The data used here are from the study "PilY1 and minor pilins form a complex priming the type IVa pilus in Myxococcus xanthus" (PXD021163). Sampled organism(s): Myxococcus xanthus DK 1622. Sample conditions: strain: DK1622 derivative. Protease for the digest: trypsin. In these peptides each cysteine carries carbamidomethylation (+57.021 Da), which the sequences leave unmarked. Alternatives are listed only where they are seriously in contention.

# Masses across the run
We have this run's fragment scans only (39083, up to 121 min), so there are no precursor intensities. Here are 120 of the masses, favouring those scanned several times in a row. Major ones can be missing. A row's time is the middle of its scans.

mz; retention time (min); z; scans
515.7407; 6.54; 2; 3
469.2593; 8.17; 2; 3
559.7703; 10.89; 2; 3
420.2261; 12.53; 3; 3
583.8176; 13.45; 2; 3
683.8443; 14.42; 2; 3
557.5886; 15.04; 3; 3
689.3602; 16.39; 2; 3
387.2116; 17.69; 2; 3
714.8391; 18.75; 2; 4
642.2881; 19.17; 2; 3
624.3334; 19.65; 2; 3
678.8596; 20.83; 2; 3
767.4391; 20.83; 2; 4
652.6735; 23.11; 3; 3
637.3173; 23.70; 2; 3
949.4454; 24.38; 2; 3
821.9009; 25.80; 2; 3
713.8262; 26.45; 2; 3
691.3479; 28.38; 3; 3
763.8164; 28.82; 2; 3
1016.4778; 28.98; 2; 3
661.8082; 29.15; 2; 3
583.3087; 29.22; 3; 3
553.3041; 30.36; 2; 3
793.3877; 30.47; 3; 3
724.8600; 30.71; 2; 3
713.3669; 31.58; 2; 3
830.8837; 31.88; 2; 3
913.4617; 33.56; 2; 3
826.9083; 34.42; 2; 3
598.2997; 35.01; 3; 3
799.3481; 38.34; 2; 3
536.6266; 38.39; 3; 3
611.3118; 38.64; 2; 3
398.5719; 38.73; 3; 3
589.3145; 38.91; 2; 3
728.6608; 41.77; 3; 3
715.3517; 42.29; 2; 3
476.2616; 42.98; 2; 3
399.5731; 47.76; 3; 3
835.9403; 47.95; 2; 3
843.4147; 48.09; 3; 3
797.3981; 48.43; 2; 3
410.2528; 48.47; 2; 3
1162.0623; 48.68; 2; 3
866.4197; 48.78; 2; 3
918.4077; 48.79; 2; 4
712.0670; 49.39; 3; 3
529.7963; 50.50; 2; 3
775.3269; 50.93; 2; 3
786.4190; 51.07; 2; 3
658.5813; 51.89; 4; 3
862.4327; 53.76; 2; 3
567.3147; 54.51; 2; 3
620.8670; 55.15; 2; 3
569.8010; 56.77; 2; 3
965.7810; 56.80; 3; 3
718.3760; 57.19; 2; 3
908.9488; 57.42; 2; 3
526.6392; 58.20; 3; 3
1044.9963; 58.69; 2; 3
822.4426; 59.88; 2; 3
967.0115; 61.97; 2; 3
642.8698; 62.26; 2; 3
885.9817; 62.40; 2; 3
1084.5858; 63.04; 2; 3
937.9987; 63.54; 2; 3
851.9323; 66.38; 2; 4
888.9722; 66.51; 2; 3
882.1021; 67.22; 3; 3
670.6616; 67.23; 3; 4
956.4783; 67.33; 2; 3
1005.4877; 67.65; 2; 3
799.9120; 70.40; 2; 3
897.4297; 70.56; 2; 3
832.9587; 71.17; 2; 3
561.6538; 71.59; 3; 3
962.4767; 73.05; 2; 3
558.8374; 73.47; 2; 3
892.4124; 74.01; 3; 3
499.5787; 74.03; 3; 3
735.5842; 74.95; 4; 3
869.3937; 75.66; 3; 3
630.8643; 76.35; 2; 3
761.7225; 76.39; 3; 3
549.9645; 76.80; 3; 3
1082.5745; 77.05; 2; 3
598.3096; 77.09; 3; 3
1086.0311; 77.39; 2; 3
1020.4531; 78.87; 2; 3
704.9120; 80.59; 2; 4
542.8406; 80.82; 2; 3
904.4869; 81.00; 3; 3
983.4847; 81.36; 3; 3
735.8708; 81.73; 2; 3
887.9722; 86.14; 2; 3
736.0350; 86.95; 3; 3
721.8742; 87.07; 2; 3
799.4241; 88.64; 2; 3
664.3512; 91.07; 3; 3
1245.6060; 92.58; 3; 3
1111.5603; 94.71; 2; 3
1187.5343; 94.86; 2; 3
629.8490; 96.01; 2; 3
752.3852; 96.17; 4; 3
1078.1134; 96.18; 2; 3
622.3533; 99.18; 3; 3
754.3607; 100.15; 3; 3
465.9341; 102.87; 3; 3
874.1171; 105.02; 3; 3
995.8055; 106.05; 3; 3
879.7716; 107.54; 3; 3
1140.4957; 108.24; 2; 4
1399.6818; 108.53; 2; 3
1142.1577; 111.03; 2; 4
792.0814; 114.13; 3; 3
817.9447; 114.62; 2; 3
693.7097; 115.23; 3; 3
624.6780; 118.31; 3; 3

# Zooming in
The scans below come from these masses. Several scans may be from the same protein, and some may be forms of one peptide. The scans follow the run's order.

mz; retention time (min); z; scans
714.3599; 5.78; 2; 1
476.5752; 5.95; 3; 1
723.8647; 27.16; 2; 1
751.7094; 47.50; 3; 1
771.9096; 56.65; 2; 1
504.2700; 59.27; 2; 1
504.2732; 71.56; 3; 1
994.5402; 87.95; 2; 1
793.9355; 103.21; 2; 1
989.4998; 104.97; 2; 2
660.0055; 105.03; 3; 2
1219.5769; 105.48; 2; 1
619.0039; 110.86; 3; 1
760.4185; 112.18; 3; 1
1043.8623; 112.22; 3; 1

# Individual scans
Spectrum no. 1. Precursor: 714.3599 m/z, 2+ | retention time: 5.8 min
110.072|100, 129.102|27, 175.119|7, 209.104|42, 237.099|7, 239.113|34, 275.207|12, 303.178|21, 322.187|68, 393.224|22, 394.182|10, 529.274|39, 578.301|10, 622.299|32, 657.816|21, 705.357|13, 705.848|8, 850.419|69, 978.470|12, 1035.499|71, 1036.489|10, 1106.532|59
Proposed peptide: IAHAGGAPSHPEQR (firm)
Peaks accounted for:
110.072	immonium H
175.119	y1
209.104	AH internal
303.178	y2
322.187	b3
393.224	b4
529.274	y4
578.301	b7
622.299	y12++
657.816	y13++
705.357	precursor-H2O++
705.848	precursor-NH3++
850.419	y7
978.470	y9
1035.499	y10
1106.532	y11

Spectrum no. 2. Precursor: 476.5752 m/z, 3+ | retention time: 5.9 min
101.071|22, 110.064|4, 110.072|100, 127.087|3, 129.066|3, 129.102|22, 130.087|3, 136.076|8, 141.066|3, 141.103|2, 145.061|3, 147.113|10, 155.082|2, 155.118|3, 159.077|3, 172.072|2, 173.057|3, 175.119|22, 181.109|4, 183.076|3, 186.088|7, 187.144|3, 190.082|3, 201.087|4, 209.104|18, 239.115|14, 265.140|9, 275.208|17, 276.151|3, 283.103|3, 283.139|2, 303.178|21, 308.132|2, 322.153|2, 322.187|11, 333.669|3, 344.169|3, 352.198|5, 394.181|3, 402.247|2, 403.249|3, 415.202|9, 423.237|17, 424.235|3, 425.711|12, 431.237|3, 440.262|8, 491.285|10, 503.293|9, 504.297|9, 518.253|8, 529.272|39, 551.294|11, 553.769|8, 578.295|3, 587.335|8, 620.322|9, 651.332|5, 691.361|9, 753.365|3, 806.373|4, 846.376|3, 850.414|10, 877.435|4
Same neutral mass as scan 1, in a different charge state and at about the same time. Recurring here: that scan's b3, y1, y2, y4 and y7.
Proposed peptide: IAHAGGAPSHPEQR (firm)
Peaks accounted for:
101.071	immonium Q
110.072	immonium H
129.066	AG internal
175.119	y1
181.109	AH-CO internal
186.088	AGG internal
209.104	AH internal
265.140	y4++
283.139	GGAP internal
303.178	y2
322.153	PSH internal
322.187	b3
333.669	y5++
415.202	y12+++
425.711	y7++
518.253	y10++
529.272	y4
553.769	y11++
753.365	y6
850.414	y7
Apparently also in the isolation window: HTIAQANAETDKK (3+), giving y1 147.113, b2 239.115, y2 275.208, b3 352.198, b4 423.237, y4 491.285, b5 551.294, y5 620.322, y6 691.361

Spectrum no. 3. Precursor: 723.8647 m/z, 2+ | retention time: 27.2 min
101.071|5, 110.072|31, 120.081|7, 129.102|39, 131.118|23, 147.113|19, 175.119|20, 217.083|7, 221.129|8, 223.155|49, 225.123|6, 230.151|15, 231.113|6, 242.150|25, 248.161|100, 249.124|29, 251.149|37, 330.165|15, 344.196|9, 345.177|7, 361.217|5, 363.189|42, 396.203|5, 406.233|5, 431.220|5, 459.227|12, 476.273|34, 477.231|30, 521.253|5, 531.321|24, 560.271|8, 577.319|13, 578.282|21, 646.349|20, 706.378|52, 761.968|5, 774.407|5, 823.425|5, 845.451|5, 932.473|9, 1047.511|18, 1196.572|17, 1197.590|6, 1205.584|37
Proposed peptide: LQGTDSAQDGLSVR (firm)
Peaks accounted for:
101.071	immonium Q
175.119	y1
225.123	b2-NH3
242.150	b2
344.196	y3-NH3
361.217	y3
531.321	y5
646.349	y6
774.407	y7
845.451	y8
932.473	y9
1047.511	y10
1205.584	y12

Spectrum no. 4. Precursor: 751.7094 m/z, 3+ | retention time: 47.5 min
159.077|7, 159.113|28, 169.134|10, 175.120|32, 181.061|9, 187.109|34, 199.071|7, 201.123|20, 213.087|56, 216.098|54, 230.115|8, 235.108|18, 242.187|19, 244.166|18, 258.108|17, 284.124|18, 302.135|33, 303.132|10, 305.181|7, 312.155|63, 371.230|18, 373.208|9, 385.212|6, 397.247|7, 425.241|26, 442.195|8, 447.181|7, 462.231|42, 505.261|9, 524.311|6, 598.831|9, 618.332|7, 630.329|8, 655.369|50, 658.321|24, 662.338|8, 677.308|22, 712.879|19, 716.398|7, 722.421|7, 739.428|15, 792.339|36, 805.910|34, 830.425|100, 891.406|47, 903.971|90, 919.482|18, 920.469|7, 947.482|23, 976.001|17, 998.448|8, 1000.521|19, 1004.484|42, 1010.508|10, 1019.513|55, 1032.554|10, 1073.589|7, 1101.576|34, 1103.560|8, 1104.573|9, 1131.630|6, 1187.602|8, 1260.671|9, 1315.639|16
Proposed peptide: SQSGSPVADDLPVARPVDASER (firm)
Peaks accounted for:
159.077	AS internal
175.120	y1
199.071	b2-NH3
216.098	b2
303.132	b3
312.155	PVD internal
425.241	DLPV internal
447.181	b5
462.231	y4
598.831	y11++
655.369	y12++
658.321	y6-H2O
712.879	y13++
805.910	y15++
830.425	b17-NH3++
903.971	y17++
947.482	y18++
976.001	y19++
1000.521	y9
1010.508	y20-H2O++
1019.513	y20++

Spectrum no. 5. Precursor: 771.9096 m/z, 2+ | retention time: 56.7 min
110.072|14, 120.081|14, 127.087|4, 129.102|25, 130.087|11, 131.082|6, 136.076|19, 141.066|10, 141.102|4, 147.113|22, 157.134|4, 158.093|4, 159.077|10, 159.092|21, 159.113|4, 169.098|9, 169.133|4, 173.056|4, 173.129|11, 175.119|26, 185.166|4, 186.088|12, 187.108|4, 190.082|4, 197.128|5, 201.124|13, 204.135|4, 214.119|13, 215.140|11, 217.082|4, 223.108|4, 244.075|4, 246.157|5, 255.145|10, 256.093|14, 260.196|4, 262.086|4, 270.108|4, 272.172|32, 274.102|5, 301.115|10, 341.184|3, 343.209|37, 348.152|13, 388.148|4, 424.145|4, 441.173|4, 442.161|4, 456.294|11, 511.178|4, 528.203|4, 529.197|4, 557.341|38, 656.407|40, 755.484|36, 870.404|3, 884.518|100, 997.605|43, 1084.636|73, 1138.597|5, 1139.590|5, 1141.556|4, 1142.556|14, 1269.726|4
Proposed peptide: GTDGQSIEVVTLAPR (firm)
Peaks accounted for:
131.082	a2
141.066	b2-H2O
141.102	AP-CO internal
158.093	y1-NH3
159.077	b2
169.098	AP internal
173.056	DG internal
173.129	SI-CO internal
175.119	y1
186.088	GQ internal
197.128	TL-H2O internal
201.124	SI internal
215.140	TL internal
217.082	TD internal
255.145	y2-NH3
256.093	b3-H2O
272.172	y2
274.102	b3
301.115	DGQ internal
343.209	y3
388.148	DGQS internal
441.173	b5-H2O
442.161	b5-NH3
456.294	y4
528.203	b6-H2O
557.341	y5
656.407	y6
755.484	y7
884.518	y8
997.605	y9
1084.636	y10
1269.726	y12

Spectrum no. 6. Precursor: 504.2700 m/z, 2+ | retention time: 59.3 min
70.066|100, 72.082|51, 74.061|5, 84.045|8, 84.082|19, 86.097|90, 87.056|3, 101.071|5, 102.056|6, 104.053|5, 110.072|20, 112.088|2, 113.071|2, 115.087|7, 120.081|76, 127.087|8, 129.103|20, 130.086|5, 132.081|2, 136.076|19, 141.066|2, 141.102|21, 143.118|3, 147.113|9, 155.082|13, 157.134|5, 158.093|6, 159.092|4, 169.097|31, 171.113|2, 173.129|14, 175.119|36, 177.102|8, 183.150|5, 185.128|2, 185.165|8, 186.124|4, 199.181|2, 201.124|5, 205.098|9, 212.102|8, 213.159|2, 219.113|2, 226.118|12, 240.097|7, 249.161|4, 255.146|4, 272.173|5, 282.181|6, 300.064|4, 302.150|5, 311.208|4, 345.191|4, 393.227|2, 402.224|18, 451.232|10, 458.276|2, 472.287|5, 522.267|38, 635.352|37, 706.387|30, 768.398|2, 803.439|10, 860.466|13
Proposed peptide: FGPALAFER (firm)
Peaks accounted for:
70.066	immonium P
84.045	immonium E-H2O
86.097	immonium L/I
102.056	immonium E
112.088	immonium R-NH3
120.081	immonium F
127.087	GP-CO internal
141.102	PA-CO internal
155.082	GP internal
157.134	AL-CO internal
158.093	y1-NH3
169.097	PA internal
175.119	y1
177.102	a2
185.128	AL internal
205.098	b2
219.113	AF internal
226.118	GPA internal
282.181	PAL internal
302.150	b3
402.224	y7++
451.232	y3
522.267	y4
635.352	y5
706.387	y6
803.439	y7
860.466	y8

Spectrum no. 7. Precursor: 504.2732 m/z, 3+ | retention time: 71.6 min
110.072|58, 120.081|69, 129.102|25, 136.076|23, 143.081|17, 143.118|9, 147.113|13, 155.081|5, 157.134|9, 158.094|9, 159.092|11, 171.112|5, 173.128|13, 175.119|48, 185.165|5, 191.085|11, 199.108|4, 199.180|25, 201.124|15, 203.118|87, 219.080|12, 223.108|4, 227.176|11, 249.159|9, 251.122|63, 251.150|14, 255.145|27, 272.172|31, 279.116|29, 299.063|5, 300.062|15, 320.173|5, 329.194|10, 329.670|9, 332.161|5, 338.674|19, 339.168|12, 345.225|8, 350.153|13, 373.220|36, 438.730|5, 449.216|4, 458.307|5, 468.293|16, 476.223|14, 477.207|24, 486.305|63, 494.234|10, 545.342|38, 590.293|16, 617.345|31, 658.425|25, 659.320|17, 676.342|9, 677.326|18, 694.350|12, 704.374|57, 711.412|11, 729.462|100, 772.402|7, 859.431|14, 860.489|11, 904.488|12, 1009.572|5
Proposed peptide: QDIHLSISMLTPR (firm)
Peaks accounted for:
110.072	immonium H
158.094	y1-NH3
175.119	y1
255.145	y2-NH3
272.172	y2
338.674	b6-H2O++
339.168	b3-H2O
373.220	y3
438.730	b8-H2O++
468.293	y4-H2O
476.223	b4-H2O
477.207	b4-NH3
486.305	y4
494.234	b4
590.293	b5-NH3
617.345	y5
676.342	b6-H2O
677.326	b6-NH3
694.350	b6
704.374	y6
904.488	y8

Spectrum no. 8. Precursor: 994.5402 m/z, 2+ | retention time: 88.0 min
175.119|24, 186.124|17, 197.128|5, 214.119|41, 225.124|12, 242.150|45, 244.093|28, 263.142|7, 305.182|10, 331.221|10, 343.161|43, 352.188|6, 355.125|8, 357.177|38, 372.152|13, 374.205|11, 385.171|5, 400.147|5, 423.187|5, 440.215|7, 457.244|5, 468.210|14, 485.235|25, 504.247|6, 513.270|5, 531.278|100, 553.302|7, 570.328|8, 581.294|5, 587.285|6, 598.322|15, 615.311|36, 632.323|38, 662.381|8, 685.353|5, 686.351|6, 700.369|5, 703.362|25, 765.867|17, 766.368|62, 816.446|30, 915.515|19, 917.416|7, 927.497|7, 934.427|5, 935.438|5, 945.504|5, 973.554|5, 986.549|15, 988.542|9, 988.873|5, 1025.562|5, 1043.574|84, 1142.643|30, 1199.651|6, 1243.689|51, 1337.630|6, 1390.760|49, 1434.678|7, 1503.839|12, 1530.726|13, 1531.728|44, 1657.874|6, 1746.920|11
Proposed peptide: LQDQLFTVGAVLATPEGTK (firm)
Peaks accounted for:
225.124	b2-NH3
242.150	b2
244.093	QD internal
305.182	y3
357.177	b3
372.152	QDQ internal
385.171	TPEG internal
457.244	a4
468.210	b4-NH3
485.235	b4
504.247	DQLF internal
513.270	y5-H2O
531.278	y5
570.328	a5
581.294	b5-NH3
598.322	b5
632.323	y6
685.353	y7-H2O
703.362	y7
816.446	y8
915.515	y9
927.497	b8-H2O
945.504	b8
986.549	y10
1025.562	y11-H2O
1043.574	y11
1142.643	y12
1243.689	y13
1390.760	y14
1503.839	y15
1746.920	y17
Apparently also in the isolation window: NVEIPPGMTIGFDPVEDR (2+), giving y1 175.119, b2 214.119, b3 343.161, b5 553.302, y5 615.311, y8 934.427, y14 1530.726

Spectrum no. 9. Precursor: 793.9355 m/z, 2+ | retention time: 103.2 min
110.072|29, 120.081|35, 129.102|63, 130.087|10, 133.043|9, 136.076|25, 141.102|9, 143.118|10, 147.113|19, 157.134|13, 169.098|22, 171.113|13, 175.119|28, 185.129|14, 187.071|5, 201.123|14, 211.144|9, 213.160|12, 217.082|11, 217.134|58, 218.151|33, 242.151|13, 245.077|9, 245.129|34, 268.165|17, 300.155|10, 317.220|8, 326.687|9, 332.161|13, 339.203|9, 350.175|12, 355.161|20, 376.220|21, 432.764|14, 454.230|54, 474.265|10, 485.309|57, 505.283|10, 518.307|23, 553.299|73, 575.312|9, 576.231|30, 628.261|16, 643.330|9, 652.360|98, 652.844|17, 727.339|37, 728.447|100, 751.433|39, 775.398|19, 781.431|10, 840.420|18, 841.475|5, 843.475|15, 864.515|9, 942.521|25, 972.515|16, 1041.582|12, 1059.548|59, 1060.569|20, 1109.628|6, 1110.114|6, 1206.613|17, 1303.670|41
Proposed peptide: LGIPFSEDPLPFVR (firm)
Peaks accounted for:
120.081	immonium F
143.118	a2
171.113	b2
175.119	y1
268.165	GIP internal
332.161	PFS internal
518.307	y4
576.231	PFSED internal
643.330	y11-H2O++
728.447	y6
843.475	y7
972.515	y8
1059.548	y9
1206.613	y10
1303.670	y11

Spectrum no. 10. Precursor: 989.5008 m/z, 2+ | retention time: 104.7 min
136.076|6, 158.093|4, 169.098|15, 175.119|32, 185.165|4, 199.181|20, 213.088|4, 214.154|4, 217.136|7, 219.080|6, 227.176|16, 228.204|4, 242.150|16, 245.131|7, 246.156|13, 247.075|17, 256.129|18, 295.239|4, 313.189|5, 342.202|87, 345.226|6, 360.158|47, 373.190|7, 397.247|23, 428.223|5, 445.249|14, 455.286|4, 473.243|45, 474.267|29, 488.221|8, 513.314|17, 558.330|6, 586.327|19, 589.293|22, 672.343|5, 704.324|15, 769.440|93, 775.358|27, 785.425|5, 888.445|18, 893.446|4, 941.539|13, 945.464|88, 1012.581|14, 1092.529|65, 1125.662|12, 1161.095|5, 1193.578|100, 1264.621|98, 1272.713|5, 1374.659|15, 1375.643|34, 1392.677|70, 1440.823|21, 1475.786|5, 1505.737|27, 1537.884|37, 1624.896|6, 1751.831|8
Proposed peptide: ILDMLQATFGLADDEVAR (firm)
Peaks accounted for:
158.093	y1-NH3
175.119	y1
199.181	a2
214.154	LQ-CO internal
217.136	ML-CO internal
219.080	DM-CO internal
227.176	b2
242.150	LQ internal
245.131	ML internal
246.156	y2
247.075	DM internal
313.189	LQA internal
342.202	b3
345.226	y3
360.158	LDM internal
373.190	MLQ internal
445.249	a4
473.243	b4
474.267	y4
488.221	DMLQ internal
558.330	a5
586.327	b5
589.293	y5
704.324	y6
775.358	y7
785.425	b7
888.445	y8
945.464	y9
1092.529	y10
1193.578	y11
1264.621	y12
1374.659	y13-H2O
1375.643	y13-NH3
1392.677	y13
1751.831	y16

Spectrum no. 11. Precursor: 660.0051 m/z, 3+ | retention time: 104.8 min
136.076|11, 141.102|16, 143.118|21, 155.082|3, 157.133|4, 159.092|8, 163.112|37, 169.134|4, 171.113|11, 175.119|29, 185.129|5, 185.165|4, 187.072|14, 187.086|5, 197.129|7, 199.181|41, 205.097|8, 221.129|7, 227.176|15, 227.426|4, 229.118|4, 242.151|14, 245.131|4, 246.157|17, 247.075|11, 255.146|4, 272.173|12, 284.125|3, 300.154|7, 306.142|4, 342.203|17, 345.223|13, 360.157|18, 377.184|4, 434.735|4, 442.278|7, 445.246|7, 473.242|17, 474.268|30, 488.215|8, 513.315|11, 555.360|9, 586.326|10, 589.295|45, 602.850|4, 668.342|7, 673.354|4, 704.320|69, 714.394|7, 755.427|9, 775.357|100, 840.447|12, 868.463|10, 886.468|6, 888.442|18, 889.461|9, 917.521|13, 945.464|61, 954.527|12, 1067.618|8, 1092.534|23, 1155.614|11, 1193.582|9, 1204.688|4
The same neutral mass as scan 10, at another charge and at about the same time. Shared peaks include scan 10's y4, y5, y6, y7, y8, y9, y10 and y11.
Proposed peptide: ILDMLQATFGLADDEVAR (firm)
Peaks accounted for:
143.118	GL-CO internal
157.133	LA-CO internal
171.113	GL internal
175.119	y1
185.129	LA internal
187.072	AD internal
199.181	a2
205.097	FG internal
227.176	b2
229.118	LD internal
242.151	LQ internal
245.131	ML internal
246.157	y2
247.075	DM internal
300.154	LAD internal
306.142	TFG internal
342.203	b3
345.223	y3
360.157	LDM internal
377.184	ATFG internal
445.246	a4
473.242	b4
474.268	y4
488.215	DMLQ internal
586.326	b5
589.295	y5
704.320	y6
775.357	y7
868.463	b8-H2O
886.468	b8
888.442	y8
945.464	y9
1092.534	y10
1193.582	y11

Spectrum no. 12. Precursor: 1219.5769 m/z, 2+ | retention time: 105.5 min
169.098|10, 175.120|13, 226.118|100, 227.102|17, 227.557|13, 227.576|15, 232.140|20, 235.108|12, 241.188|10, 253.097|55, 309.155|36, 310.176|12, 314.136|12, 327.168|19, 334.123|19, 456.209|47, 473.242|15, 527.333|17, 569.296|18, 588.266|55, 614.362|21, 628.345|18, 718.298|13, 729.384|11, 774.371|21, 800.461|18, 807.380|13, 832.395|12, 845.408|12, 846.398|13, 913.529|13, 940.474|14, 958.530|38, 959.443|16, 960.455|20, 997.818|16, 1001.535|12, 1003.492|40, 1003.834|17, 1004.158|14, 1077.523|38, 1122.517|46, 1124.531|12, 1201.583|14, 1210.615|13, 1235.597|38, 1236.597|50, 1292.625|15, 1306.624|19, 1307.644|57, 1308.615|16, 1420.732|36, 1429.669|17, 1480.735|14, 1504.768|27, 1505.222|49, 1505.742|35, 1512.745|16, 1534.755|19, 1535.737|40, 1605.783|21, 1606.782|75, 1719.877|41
Proposed peptide: unassigned
Some peaks fit a peptide that may have been co-isolated: DFPQTEIADLALYNASVDYYK (2+), giving y2 310.176, y3 473.242, y4 588.266, y6 774.371, y7 845.408, y8 959.443, y9 1122.517, y10 1235.597, y11 1306.624, y14 1605.783

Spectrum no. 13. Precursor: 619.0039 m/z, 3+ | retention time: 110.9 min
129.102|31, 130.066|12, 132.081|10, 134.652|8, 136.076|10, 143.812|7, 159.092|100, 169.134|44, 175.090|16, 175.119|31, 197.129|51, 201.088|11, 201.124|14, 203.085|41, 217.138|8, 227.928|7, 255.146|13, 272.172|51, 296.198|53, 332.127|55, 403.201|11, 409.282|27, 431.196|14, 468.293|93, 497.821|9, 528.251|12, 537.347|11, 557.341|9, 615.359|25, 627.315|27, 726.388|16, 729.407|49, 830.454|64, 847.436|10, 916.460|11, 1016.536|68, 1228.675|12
Proposed peptide: MAEVPVVLWTNFPVPR (firm)
Peaks accounted for:
159.092	immonium W
169.134	VP-CO internal
175.090	a2
175.119	y1
197.129	VP internal
201.088	AE internal
203.085	b2
255.146	y2-NH3
272.172	y2
296.198	VPV internal
332.127	b3
403.201	a4
409.282	PVVL internal
431.196	b4
468.293	y4
528.251	b5
615.359	y5
627.315	b6
726.388	b7
729.407	y6
830.454	y7
1016.536	y8
1228.675	y10

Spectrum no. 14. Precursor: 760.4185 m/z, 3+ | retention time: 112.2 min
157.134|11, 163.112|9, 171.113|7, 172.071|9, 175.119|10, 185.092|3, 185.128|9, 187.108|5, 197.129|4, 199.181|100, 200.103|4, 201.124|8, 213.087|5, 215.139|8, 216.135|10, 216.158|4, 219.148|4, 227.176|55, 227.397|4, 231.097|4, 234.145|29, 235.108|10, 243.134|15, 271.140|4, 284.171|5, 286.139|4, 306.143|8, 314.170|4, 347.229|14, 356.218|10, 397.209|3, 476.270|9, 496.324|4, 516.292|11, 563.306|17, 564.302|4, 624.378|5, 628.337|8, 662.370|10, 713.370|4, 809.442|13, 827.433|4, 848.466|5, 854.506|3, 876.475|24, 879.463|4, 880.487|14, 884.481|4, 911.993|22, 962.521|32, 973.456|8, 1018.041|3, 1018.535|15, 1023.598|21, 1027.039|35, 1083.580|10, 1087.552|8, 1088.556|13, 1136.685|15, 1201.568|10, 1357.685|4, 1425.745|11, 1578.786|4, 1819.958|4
Proposed peptide: ILETAGLRPPGFFAFVSELSK (firm)
Peaks accounted for:
171.113	GL internal
187.108	VS internal
199.181	a2
201.124	LS internal
213.087	ET-H2O internal
215.139	LE-CO internal
216.135	y2-H2O
227.176	b2
231.097	ET internal
234.145	y2
243.134	LE internal
347.229	y3
356.218	b3
476.270	y4
516.292	b10-NH3++
563.306	y5
662.370	y6
713.370	y13++
809.442	y7
854.506	b8
876.475	y16++
880.487	y8
911.993	y17++
962.521	y18++
1018.041	y19-H2O++
1018.535	y19-NH3++
1027.039	y19++
1083.580	y20++
1425.745	y13

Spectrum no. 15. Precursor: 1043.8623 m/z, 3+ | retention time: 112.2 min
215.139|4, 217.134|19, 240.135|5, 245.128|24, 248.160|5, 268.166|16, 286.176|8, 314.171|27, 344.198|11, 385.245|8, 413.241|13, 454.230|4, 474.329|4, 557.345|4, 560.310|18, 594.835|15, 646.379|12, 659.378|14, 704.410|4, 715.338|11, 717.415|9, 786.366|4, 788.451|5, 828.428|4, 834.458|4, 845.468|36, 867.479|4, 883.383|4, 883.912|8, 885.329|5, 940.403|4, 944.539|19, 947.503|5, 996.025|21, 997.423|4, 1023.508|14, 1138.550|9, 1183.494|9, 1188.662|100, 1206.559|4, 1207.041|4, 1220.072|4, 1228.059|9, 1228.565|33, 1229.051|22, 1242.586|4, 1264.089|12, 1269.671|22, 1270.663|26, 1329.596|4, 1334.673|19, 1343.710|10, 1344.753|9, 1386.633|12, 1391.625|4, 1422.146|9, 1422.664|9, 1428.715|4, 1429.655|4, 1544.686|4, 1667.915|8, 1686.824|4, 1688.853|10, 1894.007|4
Proposed peptide: AELVFVGEGPGEN[Deamidated]EDLQGVPFVGAAGDLLTK (fair); or AELVFVGEGPGENEDLQGVPFVGAAGDLLTK isolated at M+1 (speculative)
Peaks accounted for (best match):
215.139	LT internal
217.134	PF-CO internal
245.128	PF internal
248.160	y2
286.176	a3
314.171	b3
344.198	VPF internal
385.245	a4
413.241	b4
474.329	y4
560.310	b5
594.835	y12++
646.379	y6
659.378	b6
717.415	y7
788.451	y8
845.468	y9
944.539	y10
1188.662	y12
1344.753	y14
1429.655	b14
1544.686	b15

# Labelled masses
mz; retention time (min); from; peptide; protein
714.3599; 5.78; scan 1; IAHAGGAPSHPEQR; Co-chaperone DjlA N-terminal domain-containing protein (Q1CZQ9)
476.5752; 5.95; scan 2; IAHAGGAPSHPEQR; Co-chaperone DjlA N-terminal domain-containing protein (Q1CZQ9)
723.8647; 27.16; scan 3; LQGTDSAQDGLSVR; Lipoprotein (Q1D4R5)
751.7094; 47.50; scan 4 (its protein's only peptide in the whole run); SQSGSPVADDLPVARPVDASER; Membrane protein (Q1D273) (rests on one peptide)
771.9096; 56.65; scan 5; GTDGQSIEVVTLAPR; Lipoprotein (Q1D4R5)
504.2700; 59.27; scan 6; FGPALAFER; Lipoprotein (Q1D4R5)
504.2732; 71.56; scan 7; QDIHLSISMLTPR; Sulfatase family protein (Q1DDH2)
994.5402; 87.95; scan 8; LQDQLFTVGAVLATPEGTK; Corrinoid adenosyltransferase (Q1CZU5)
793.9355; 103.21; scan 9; LGIPFSEDPLPFVR; Sulfatase family protein (Q1DDH2)
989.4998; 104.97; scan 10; ILDMLQATFGLADDEVAR; Co-chaperone DjlA N-terminal domain-containing protein (Q1CZQ9)
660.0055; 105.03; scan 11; ILDMLQATFGLADDEVAR; Co-chaperone DjlA N-terminal domain-containing protein (Q1CZQ9)
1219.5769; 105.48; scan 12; unlabelled; -
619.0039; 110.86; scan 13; MAEVPVVLWTNFPVPR; Sulfatase family protein (Q1DDH2)
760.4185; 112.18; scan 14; ILETAGLRPPGFFAFVSELSK; Sulfatase family protein (Q1DDH2)
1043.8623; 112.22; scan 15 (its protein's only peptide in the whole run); AELVFVGEGPGEN[Deamidated]EDLQGVPFVGAAGDLLTK (uncertain); Type-4 uracil-DNA glycosylase (Q1D457) (rests on one peptide)

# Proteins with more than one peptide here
- Scans 1, 2, 10 and 11: 2 peptides of Co-chaperone DjlA N-terminal domain-containing protein (MXAN_5979, Q1CZQ9). These scans cover residues 238-269 of its 274 residues.
- Scans 3, 5 and 6: 3 peptides of Lipoprotein (MXAN_4183, Q1D4R5). These scans cover residues 33-47, 56-69 and 221-229 of its 255 residues.
- Scans 7, 9, 13 and 14: 4 peptides of Sulfatase family protein (MXAN_1040, Q1DDH2). These scans cover residues 317-330 and 559-608 of its 675 residues.